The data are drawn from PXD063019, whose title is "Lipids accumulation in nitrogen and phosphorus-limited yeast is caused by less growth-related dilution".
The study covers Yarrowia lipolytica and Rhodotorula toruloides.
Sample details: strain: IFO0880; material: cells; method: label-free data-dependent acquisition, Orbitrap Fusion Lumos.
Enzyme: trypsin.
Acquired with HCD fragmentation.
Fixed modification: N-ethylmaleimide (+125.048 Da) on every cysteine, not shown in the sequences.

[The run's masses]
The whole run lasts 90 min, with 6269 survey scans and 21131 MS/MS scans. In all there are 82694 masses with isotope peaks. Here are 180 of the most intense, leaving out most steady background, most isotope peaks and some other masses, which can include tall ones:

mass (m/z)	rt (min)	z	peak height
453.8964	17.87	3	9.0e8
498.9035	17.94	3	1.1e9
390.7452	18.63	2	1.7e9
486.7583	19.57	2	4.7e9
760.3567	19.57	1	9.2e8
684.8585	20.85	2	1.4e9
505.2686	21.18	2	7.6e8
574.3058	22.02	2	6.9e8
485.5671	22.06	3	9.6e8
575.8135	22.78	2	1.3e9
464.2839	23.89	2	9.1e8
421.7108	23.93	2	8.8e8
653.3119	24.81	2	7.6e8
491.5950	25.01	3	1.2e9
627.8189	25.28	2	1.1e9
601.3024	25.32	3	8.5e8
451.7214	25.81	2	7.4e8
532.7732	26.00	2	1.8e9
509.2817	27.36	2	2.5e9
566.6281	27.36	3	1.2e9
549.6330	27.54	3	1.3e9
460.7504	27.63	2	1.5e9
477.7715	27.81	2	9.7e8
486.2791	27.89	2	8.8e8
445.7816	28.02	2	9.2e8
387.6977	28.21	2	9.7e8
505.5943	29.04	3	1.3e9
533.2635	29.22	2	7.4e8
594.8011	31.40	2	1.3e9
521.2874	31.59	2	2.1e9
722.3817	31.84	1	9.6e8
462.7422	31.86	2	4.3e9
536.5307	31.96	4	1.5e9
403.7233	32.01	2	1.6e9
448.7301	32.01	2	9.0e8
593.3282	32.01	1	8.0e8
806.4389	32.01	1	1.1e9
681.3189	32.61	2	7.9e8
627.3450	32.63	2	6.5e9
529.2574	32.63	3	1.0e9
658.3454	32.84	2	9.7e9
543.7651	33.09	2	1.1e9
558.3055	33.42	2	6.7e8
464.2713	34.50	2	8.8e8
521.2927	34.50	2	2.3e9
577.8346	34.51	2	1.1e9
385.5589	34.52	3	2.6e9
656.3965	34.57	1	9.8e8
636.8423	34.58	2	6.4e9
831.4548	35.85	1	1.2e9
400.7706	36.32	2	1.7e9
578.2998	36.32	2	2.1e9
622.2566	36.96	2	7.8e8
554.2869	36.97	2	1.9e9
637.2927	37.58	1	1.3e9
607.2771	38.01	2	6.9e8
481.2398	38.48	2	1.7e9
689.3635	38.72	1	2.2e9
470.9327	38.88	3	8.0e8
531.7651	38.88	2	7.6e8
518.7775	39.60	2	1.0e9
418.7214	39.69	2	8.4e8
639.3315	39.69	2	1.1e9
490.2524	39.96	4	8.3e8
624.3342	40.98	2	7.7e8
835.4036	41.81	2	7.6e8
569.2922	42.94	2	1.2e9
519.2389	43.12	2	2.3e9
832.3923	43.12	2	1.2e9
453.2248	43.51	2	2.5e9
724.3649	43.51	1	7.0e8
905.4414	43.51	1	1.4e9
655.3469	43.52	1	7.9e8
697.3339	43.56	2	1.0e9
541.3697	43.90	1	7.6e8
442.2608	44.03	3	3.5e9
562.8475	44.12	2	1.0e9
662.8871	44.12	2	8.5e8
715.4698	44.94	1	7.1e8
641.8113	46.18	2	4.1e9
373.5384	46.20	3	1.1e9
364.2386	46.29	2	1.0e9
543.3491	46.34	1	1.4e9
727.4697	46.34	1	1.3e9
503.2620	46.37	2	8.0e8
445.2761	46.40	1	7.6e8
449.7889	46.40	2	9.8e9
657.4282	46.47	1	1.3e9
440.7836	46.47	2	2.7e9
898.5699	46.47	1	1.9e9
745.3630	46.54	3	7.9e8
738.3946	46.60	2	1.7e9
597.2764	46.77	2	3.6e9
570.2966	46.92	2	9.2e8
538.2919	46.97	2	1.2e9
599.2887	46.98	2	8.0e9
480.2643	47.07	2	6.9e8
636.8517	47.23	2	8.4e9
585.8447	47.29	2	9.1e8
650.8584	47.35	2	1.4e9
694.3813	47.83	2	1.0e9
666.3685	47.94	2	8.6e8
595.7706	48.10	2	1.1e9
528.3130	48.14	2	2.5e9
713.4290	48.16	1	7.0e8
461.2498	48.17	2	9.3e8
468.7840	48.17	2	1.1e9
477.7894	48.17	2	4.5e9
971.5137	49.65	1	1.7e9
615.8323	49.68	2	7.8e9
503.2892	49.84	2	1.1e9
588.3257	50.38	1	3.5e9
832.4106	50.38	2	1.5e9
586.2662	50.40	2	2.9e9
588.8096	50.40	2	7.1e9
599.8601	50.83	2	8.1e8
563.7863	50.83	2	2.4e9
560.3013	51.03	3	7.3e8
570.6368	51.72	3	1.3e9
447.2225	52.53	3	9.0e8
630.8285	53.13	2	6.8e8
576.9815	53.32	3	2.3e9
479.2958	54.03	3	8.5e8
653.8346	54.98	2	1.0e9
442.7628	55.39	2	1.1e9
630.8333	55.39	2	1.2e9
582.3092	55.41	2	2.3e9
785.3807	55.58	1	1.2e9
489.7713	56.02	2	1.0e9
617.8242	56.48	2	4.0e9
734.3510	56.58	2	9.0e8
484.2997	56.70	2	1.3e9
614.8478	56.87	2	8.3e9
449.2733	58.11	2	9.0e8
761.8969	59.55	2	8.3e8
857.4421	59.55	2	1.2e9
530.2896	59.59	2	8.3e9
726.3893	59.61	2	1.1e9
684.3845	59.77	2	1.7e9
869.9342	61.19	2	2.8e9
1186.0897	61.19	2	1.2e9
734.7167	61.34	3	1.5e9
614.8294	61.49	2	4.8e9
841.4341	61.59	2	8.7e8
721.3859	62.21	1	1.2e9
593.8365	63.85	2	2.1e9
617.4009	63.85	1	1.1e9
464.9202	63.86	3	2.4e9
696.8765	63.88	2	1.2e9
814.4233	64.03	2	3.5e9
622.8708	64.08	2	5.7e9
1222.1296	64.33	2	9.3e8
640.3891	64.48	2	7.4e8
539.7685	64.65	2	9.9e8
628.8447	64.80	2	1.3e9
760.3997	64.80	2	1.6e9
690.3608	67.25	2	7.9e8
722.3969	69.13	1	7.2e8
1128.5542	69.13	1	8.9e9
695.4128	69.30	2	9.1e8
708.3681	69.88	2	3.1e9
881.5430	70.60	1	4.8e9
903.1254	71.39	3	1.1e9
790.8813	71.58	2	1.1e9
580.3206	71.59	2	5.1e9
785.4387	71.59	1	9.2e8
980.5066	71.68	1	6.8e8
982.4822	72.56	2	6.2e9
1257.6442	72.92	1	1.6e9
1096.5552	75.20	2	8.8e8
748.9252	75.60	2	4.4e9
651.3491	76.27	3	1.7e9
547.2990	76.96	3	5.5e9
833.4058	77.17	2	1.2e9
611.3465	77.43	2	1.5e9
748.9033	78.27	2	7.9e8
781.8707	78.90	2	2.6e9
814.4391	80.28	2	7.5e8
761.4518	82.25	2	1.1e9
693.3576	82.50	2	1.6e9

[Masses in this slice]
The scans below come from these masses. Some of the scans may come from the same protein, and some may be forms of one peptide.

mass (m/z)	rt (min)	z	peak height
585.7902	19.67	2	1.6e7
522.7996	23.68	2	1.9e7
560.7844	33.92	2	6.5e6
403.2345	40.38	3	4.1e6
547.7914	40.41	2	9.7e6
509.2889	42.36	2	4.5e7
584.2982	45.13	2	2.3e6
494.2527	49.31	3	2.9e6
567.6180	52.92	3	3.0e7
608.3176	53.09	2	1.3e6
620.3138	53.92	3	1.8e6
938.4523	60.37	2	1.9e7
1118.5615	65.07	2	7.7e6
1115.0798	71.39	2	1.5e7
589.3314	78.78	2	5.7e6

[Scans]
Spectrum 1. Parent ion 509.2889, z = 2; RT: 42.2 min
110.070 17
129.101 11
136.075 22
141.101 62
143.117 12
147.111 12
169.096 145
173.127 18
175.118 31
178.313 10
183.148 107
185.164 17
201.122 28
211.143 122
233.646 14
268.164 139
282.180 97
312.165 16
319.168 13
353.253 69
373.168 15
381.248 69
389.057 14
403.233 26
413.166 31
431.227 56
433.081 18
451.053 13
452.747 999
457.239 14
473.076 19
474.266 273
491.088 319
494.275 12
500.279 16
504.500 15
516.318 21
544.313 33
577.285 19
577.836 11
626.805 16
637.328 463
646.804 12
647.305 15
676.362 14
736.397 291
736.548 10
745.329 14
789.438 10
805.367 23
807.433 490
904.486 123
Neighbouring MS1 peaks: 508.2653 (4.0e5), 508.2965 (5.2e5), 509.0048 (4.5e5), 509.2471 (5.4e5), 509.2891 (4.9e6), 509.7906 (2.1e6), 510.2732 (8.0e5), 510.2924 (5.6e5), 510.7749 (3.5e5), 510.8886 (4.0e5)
Candidate peptides:
- LPAVYPTTR (prob. 0.99)
Annotation: y_8^2 452.747 | y_7 807.433 | y_5 637.328 | y_6 736.397 | y_4 474.266 | int. PA 169.096 | int. PAV 268.164 | y_8 904.486 | b_2 211.143 | a_2 183.148 | b_3 282.180 | b_4 381.248 | a_4 353.253 | int. PA-CO 141.101 | int. PAVY 431.227 | b_5 544.313 | y_1 175.118 | imm Y 136.075 | a_5 516.318 | parent-H2O^2 500.279 | y_4-NH3 457.239 | y_5^2 319.168

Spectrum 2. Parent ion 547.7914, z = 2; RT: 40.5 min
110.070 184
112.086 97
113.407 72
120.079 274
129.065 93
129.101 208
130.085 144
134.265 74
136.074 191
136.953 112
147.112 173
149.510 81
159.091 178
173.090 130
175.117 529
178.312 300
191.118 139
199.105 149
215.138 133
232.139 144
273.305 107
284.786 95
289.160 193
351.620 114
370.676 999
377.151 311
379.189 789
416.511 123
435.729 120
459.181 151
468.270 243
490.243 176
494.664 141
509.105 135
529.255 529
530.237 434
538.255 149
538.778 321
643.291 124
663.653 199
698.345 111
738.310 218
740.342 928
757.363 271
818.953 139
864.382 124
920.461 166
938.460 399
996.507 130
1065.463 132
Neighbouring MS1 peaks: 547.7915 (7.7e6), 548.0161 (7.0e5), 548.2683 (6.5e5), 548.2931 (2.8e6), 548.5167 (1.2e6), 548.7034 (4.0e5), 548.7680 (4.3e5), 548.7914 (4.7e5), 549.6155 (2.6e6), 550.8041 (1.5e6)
Candidate peptides: unidentified

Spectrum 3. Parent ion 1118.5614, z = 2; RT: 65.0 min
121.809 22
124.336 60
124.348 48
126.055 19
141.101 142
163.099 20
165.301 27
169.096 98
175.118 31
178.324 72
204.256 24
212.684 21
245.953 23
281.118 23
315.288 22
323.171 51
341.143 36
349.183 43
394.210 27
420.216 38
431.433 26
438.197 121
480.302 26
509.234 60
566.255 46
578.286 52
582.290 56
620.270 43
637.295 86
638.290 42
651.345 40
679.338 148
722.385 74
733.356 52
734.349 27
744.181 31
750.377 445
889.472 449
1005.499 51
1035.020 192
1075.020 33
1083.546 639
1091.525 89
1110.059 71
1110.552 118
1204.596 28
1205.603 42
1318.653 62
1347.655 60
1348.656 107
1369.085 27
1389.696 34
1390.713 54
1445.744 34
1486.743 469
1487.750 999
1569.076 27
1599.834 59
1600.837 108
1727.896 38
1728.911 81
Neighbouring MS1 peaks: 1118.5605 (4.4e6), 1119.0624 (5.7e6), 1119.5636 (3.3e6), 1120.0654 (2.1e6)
Candidate peptides:
- APPQDQLPANLSDPITSAASSR (prob. 0.99)
Annotation: y_15 1486.743 | y_9 889.472 | b_7 750.377 | y_7 679.338 | a_2 141.101 | int. PPQD 438.197 | parent-NH3^2 iso1 1110.552 | y_16 iso1 1600.837 | b_2 169.096 | y_11 1091.525 | b_6 637.295 | a_7 722.385 | parent-NH3^2 1110.059 | y_13 1318.653 | b_13 1347.655 | b_5 509.234 | y_16 1599.834 | int. PQDQL 582.290 | y_6 578.286 | b_7-NH3 733.356 | int. PPQ 323.171 | int. PPQDQ 566.255 | b_6-NH3 620.270 | y_3 349.183 | y_17 1727.896 | y_4 420.216 | int. PQD 341.143 | y_14 1389.696 | y_1 175.118 | y_12 1204.596 | b_4 394.210

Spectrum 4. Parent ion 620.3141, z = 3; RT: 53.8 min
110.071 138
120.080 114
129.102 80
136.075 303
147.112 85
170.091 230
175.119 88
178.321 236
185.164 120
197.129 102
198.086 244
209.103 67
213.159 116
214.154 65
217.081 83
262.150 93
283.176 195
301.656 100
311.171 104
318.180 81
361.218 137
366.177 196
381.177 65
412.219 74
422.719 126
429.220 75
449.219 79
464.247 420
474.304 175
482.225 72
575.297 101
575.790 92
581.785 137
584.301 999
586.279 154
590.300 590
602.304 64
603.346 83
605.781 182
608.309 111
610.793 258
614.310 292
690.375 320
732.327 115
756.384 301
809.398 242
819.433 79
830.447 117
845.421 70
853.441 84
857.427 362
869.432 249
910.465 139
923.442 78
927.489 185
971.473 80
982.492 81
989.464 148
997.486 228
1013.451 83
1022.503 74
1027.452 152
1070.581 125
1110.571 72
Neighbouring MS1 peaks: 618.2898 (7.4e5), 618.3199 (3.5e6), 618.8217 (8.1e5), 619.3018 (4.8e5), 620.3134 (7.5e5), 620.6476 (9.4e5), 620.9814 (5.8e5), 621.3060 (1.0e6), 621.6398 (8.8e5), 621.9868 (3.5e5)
Candidate peptides:
- QLSGPHELSGYSELVSR (prob. 0.99)
Annotation: y_16-NH3^2 857.427 | y_6 690.375 | imm Y 136.075 | parent-H2O^3 614.310 | y_15^2 809.398 | y_9 997.486 | b_7-H2O^2 366.177 | y_4 474.304 | b_10-NH3 989.464 | y_8 910.465 | imm H 110.071 | y_3 361.218 | b_8-H2O^2 422.719 | b_7-NH3 732.327 | b_3-H2O 311.171 | b_6-H2O^2 301.656 | y_2 262.150 | y_1 175.119 | y_7 853.441 | y_5 603.346 | y_10 1110.571 | b_8-NH3 845.421 | a_2 214.154 | b_6-H2O 602.304

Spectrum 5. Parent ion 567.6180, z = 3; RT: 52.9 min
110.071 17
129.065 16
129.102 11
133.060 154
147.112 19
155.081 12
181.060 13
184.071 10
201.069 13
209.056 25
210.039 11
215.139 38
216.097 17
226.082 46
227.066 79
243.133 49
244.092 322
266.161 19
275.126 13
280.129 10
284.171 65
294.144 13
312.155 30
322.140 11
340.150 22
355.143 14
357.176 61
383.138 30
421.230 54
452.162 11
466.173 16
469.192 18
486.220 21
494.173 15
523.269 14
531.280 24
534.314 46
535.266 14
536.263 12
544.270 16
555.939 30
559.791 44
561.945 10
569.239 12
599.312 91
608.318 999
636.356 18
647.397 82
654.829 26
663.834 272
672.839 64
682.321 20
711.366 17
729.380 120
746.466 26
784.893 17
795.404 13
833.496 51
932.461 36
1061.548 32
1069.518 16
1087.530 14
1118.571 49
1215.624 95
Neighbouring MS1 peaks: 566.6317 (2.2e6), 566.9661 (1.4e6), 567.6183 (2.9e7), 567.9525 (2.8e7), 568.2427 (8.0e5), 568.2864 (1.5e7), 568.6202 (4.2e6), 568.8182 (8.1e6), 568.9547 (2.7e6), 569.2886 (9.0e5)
Candidate peptides:
- DQLEPGCSVLLHHK (prob. 0.99)
Annotation: y_10^2 608.318 | b_2 244.092 | y_11-H2O^2 663.834 | y_12^2 729.380 | y_10 1215.624 | y_10-H2O^2 599.312 | y_5 647.397 | b_2-NH3 227.066 | y_2 284.171 | y_11^2 672.839 | b_3 357.176 | y_3 421.230 | y_7 833.496 | y_9 1118.571 | int. LE 243.133 | y_4 534.314 | b_2-H2O 226.082 | y_9^2 559.791 | int. LE-CO 215.139 | y_8 1061.548 | int. PGC 383.138 | y_6 746.466 | y_8^2 531.280 | b_3-NH3 340.150 | b_4 486.220 | int. PGCSVL 682.321 | y_2-H2O 266.161 | y_1 147.112 | b_4-NH3 469.192 | a_2 216.097 | y_13-NH3^2 784.893 | imm H 110.071 | int. HH 275.126 | int. PG 155.081 | int. PGCSV 569.239 | y_1-H2O 129.102 | parent-NH3^3 561.945

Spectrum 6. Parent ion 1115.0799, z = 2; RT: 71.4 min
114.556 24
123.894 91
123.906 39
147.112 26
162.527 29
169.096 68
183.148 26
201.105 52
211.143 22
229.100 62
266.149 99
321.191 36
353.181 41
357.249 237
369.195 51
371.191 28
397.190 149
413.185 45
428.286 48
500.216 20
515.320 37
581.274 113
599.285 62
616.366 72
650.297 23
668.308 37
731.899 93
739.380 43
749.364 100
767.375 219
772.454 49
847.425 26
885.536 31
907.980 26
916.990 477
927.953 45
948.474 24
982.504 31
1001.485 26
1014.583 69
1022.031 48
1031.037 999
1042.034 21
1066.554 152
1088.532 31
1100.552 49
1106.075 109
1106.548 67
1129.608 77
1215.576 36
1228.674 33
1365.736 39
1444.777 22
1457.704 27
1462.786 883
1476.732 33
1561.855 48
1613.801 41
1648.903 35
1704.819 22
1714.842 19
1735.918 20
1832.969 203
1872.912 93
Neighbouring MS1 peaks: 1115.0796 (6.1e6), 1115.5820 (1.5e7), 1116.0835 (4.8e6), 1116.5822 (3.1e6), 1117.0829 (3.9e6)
Candidate peptides: unknown

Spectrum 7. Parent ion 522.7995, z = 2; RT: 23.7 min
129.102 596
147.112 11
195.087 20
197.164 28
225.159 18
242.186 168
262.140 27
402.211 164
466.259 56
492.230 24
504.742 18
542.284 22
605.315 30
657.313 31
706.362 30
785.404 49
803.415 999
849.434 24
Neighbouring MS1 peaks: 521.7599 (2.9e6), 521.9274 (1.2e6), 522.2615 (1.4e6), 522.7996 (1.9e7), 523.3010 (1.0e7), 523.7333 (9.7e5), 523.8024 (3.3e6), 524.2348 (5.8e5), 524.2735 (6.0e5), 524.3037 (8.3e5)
Candidate peptides:
- LKPTLTEDK (prob. 0.99)
Annotation: y_7 803.415 | y_1-H2O 129.102 | b_2 242.186 | y_7^2 402.211 | y_8^2 466.259 | y_7-H2O 785.404 | int. PTLTED 657.313 | y_5 605.315 | y_6 706.362 | y_2 262.140 | y_4 492.230 | int. PTLTE 542.284 | b_2-NH3 225.159 | y_1 147.112

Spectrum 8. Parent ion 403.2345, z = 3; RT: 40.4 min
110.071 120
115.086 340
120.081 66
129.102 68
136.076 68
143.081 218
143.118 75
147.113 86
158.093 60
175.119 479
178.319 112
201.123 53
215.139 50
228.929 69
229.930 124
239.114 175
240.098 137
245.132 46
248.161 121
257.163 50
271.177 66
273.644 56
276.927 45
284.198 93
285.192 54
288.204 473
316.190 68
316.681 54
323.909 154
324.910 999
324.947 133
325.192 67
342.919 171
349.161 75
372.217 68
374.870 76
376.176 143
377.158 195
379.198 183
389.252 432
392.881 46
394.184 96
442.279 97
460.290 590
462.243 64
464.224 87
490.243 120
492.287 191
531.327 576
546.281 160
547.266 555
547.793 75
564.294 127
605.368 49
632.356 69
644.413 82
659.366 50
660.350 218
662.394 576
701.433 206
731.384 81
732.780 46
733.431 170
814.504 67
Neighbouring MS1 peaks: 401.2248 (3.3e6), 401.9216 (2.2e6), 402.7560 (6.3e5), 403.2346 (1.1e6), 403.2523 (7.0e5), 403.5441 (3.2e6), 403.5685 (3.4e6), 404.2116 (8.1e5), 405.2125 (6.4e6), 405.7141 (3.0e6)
Candidate peptides:
- QQHLGLAATLR (prob. 0.99)
Annotation: y_4 460.290 | y_5 531.327 | b_5-NH3 547.266 | y_1 175.119 | y_2 288.204 | y_3 389.252 | int. AA-CO 115.086 | int. AA 143.081 | b_6-NH3 660.350 | y_7 701.433 | b_3-NH3 377.158 | b_2-H2O 239.114 | b_5-H2O 546.281 | b_3-H2O 376.176 | b_2-NH3 240.098 | b_5 564.294 | imm H 110.071 | b_4-NH3 490.243 | y_4-H2O 442.279 | b_3 394.184 | int. LGL 284.198 | y_6 644.413 | b_7-NH3 731.384 | y_2-NH3 271.177 | y_1-NH3 158.093 | b_5-H2O^2 273.644 | y_5-H2O^2 257.163 | b_6-H2O 659.366 | int. TL 215.139 | b_4-H2O^2 245.132

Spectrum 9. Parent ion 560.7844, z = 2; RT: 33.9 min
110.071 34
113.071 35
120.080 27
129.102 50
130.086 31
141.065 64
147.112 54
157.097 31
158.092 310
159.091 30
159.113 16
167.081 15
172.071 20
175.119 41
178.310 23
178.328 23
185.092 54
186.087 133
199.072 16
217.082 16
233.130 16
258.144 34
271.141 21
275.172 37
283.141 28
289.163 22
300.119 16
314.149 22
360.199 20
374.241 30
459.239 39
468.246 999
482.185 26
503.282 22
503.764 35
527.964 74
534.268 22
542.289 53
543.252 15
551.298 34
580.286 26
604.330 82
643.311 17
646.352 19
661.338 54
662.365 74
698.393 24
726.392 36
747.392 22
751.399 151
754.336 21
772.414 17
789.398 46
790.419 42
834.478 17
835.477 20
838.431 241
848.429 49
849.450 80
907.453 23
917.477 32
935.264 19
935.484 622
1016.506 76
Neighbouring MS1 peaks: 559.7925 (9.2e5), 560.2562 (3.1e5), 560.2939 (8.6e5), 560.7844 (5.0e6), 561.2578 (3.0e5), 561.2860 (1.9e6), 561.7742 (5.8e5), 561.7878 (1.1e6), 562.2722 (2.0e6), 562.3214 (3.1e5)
Candidate peptides:
- NAPSFTEVQK (prob. 0.99)
Annotation: y_8^2 468.246 | y_8 935.484 | a_2 158.092 | y_7 838.431 | y_6 751.399 | b_2 186.087 | y_5 604.330 | y_1 147.112 | int. PS 185.092 | y_1-H2O 129.102 | y_8-H2O^2 459.239 | y_2 275.172 | y_9^2 503.764 | y_2-NH3 258.144 | y_8-H2O 917.477 | int. PS-CO 157.097 | y_1-NH3 130.086 | y_3 374.241 | b_3 283.141 | imm F 120.080 | y_4 503.282 | int. PS-H2O 167.081

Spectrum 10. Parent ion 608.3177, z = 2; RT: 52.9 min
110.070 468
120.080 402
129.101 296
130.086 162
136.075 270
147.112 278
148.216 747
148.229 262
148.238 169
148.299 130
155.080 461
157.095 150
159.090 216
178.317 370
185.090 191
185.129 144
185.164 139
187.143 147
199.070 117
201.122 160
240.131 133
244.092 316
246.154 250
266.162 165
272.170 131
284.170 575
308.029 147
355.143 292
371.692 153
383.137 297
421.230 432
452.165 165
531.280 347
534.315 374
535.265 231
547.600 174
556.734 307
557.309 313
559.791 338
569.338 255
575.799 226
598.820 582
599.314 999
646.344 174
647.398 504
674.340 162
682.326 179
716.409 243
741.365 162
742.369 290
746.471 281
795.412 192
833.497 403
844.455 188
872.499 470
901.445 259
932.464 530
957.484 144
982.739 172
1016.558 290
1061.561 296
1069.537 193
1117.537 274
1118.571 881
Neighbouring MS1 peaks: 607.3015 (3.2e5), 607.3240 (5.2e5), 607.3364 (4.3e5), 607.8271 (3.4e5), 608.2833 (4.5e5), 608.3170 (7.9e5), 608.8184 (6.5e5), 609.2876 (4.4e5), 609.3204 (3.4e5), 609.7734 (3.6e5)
Compared with scan 5, this peptide measures about 485.21 Da lighter. The peaks in common include that scan's y_4, y_5, y_6, y_7, y_8, y_8^2, y_9 and y_9^2.
Candidate peptides:
- PGCSVLLHHK (prob. 0.99)
Annotation: parent-H2O^2 599.314 | y_9 1118.571 | y_2 284.170 | b_8 932.464 | y_5 647.398 | imm H 110.070 | b_2 155.080 | y_3 421.230 | y_7 833.497 | y_4 534.315 | y_8^2 531.280 | y_9^2 559.791 | b_3 383.137 | y_1-H2O 129.101 | y_8 1061.561 | a_3 355.143 | y_6 746.471 | y_1 147.112 | b_9^2 535.265 | b_9 1069.537 | b_7 795.412 | b_6 682.326 | y_2-H2O 266.162 | b_4-H2O 452.165 | y_1-NH3 130.086

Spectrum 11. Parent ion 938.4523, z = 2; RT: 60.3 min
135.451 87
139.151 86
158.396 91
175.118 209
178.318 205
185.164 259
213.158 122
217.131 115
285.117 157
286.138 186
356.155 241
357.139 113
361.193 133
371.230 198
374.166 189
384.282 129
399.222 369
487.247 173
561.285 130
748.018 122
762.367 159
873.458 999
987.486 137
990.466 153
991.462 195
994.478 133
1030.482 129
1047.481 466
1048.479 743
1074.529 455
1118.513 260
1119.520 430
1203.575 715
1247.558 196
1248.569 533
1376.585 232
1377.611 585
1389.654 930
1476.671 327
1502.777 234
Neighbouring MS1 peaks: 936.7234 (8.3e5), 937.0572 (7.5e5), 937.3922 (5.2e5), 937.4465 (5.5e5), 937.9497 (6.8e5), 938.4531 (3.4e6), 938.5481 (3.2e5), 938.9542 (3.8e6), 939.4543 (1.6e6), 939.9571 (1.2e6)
Candidate peptides:
- NSTALWESNPGMQTAIR (prob. 0.90)
Annotation: y_8 873.458 | y_12 1389.654 | y_11 1203.575 | y_10 1074.529 | b_4-H2O 356.155 | y_1 175.118 | b_4 374.166 | b_5 487.247 | b_3-H2O 285.117 | y_9 987.486 | b_4-NH3 357.139

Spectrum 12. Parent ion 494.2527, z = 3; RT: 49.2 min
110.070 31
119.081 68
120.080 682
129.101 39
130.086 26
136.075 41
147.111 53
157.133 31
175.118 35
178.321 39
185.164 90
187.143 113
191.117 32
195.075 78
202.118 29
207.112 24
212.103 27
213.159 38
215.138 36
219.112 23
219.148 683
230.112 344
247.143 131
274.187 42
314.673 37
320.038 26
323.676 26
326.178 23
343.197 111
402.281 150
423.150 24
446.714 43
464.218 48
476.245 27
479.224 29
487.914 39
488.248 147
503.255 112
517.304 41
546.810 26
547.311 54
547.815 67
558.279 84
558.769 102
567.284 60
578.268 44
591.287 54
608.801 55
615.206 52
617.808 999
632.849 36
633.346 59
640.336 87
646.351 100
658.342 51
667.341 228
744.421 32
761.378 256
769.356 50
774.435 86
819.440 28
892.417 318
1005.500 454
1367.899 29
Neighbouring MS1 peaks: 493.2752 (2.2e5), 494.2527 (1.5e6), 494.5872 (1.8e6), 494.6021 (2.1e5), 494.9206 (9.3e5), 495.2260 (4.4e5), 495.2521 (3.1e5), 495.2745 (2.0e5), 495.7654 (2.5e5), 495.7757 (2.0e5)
Candidate peptides:
- FVTQLMDEDVRK (prob. 0.99)
Annotation: y_10^2 617.808 | a_2 219.148 | imm F 120.080 | y_8 1005.500 | int. TQ 230.112 | y_7 892.417 | y_6 761.378 | y_11^2 667.341 | y_3 402.281 | parent-H2O^3 488.248 | b_2 247.143 | y_8^2 503.255 | int. TQL 343.197 | y_9-NH3^2 558.769 | y_5 646.351 | y_9-H2O^2 558.279 | y_9^2 567.284 | y_10-H2O^2 608.801 | y_1 147.111 | y_11-H2O^2 658.342 | y_7^2 446.714 | y_4 517.304 | y_1-H2O 129.101 | y_5-H2O^2 314.673 | int. TQ-CO 202.118 | b_4 476.245 | int. TQ-H2O 212.103 | y_5^2 323.676 | y_1-NH3 130.086

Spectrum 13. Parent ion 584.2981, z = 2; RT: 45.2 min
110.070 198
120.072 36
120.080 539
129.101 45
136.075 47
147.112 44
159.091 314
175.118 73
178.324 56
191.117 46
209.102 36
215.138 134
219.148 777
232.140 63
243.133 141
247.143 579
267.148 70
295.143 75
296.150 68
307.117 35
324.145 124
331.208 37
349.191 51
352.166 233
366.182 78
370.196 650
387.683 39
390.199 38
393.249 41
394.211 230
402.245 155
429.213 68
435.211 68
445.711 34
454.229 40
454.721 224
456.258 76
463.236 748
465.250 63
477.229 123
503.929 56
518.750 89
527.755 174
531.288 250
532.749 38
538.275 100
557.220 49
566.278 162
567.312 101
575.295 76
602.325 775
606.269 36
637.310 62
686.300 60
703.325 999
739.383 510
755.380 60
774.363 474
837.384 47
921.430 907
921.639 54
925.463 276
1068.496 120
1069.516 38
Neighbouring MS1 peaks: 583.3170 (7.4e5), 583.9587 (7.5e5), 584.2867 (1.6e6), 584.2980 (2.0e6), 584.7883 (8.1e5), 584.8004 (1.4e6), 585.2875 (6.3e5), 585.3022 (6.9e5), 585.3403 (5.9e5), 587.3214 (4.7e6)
Candidate peptides:
- LEWHAEAVGR (prob. 0.99)
Annotation: y_6 602.325 | y_8^2 463.236 | y_7^2 370.196 | y_7 739.383 | imm W 159.091 | y_8 925.463 | y_5 531.288 | y_8-NH3^2 454.721 | imm H 110.070 | y_9^2 527.755 | y_4 402.245 | b_2 243.133 | a_2 215.138 | int. WH 324.145 | y_9-H2O^2 518.750 | parent-H2O^2 575.295 | y_1 175.118 | int. WH-CO 296.150 | b_3 429.213 | y_2 232.140 | b_5 637.310 | b_7 837.384 | y_8-H2O^2 454.229 | y_3 331.208 | int. HA 209.102

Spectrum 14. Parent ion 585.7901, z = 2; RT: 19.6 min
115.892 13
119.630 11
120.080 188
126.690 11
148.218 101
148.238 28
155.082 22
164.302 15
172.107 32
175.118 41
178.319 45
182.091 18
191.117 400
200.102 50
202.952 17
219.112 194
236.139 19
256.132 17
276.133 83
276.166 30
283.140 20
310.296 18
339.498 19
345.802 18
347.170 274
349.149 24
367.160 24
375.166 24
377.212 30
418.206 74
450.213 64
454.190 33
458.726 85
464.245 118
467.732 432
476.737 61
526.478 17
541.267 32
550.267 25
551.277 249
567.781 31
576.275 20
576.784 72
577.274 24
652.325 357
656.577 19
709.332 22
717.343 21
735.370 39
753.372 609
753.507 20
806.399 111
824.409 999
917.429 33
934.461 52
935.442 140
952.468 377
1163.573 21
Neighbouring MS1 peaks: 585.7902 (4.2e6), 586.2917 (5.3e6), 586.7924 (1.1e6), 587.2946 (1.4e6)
Candidate peptides:
- AFQATTSSTTR (prob. 0.99)
Annotation: y_8 824.409 | y_7 753.372 | y_9-H2O^2 467.732 | a_2 191.117 | y_9 952.468 | y_6 652.325 | b_3 347.170 | y_5 551.277 | b_2 219.112 | imm F 120.080 | y_9-NH3 935.442 | y_4 464.245 | y_8-H2O 806.399 | int. FQ 276.133 | b_4 418.206 | parent-H2O^2 576.784 | y_9^2 476.737 | y_9-H2O 934.461 | int. QA 200.102 | y_1 175.118 | y_10-H2O^2 541.267 | int. QA-CO 172.107 | y_2 276.166 | y_3 377.212 | y_10^2 550.267 | parent-NH3^2 577.274

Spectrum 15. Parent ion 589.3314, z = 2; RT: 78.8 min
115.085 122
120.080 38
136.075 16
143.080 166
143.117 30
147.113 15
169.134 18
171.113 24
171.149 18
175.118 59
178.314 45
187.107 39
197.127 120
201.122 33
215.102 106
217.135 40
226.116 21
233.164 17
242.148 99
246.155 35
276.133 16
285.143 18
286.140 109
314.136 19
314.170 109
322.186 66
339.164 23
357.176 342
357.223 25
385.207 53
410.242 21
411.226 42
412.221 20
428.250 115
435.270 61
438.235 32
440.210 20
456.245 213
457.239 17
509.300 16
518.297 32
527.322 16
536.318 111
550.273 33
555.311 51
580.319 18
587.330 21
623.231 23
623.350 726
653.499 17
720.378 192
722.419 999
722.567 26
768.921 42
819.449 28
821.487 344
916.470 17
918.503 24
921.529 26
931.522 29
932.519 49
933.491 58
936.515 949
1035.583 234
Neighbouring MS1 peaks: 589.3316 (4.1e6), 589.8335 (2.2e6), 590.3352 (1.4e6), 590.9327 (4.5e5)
Candidate peptides:
- AAVDVVSTLFR (prob. 0.99)
Annotation: y_6 722.419 | y_8 936.515 | y_5 623.350 | y_7 821.487 | b_4 357.176 | y_9 1035.583 | b_5 456.245 | b_2 143.080 | a_2 115.085 | a_5 428.250 | y_4 536.318 | int. AVD 286.140 | int. VDV 314.170 | int. VD 215.102 | b_3 242.148 | y_2 322.186 | y_3 435.270 | y_1 175.118 | int. AVDV 385.207 | b_6 555.311 | int. VS 187.107 | imm F 120.080 | b_5-H2O 438.235 | y_9^2 518.297 | int. AV-CO 143.117 | int. AV 171.113 | y_8-H2O 918.503 | b_4-H2O 339.164

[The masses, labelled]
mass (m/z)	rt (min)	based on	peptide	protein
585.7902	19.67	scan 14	AFQATTSSTTR	Amidohydrolase-related domain-containing protein (A0A2T0A0A3)
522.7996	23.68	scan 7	LKPTLTEDK	26S proteasome regulatory subunit 4 homolog (A0A2S9ZWU1)
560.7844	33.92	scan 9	NAPSFTEVQK	RNA exonuclease 4 (A0A0K3CA91)
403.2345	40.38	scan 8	QQHLGLAATLR	RNA exonuclease 4 (A0A0K3CA91)
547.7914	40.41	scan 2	unknown	-
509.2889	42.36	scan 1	LPAVYPTTR	26S proteasome regulatory subunit 4 homolog (A0A2S9ZWU1)
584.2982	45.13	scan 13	LEWHAEAVGR	Exocyst complex component Sec10-domain containing protein (A0A2T0AA71)
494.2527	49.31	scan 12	FVTQLMDEDVRK	Exocyst complex component Sec10-domain containing protein (A0A2T0AA71)
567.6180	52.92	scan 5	DQLEPGCSVLLHHK	26S proteasome regulatory subunit 4 homolog (A0A2S9ZWU1)
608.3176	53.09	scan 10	PGCSVLLHHK	26S proteasome regulatory subunit 4 homolog (A0A2S9ZWU1)
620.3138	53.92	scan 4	QLSGPHELSGYSELVSR	Amidohydrolase-related domain-containing protein (A0A2T0A0A3)
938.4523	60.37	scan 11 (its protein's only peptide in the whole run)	NSTALWESNPGMQTAIR	Adenylate cyclase (A0A0K3C8T6) (rests on one peptide)
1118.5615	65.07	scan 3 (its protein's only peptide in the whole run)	APPQDQLPANLSDPITSAASSR	Uncharacterized protein (A0A0K3C6B4) (rests on one peptide)
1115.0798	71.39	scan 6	unknown	-
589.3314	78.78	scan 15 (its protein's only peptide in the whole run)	AAVDVVSTLFR	Replication factor C subunit 4 (A0A061B0W2) (rests on one peptide)

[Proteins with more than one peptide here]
- Scans 1, 5, 7 and 10: 4 peptides of 26S proteasome regulatory subunit 4 homolog (AAT19DRAFT_11458, A0A2S9ZWU1). These scans cover residues 26-34, 62-70 and 121-134 of its 535 residues.
- Scans 4 and 14: 2 peptides of Amidohydrolase-related domain-containing protein (AAT19DRAFT_10261, A0A2T0A0A3). These scans cover residues 23-33 and 69-85 of its 421 residues.
- Scans 8 and 9: 2 peptides of RNA exonuclease 4 (FGENESH: predicted gene_2.480, A0A0K3CA91). These scans cover residues 171-180 and 307-317 of its 431 residues.
- Scans 12 and 13: 2 peptides of Exocyst complex component Sec10-domain containing protein (AAT19DRAFT_13923, A0A2T0AA71). These scans cover residues 44-55 and 590-599 of its 1071 residues.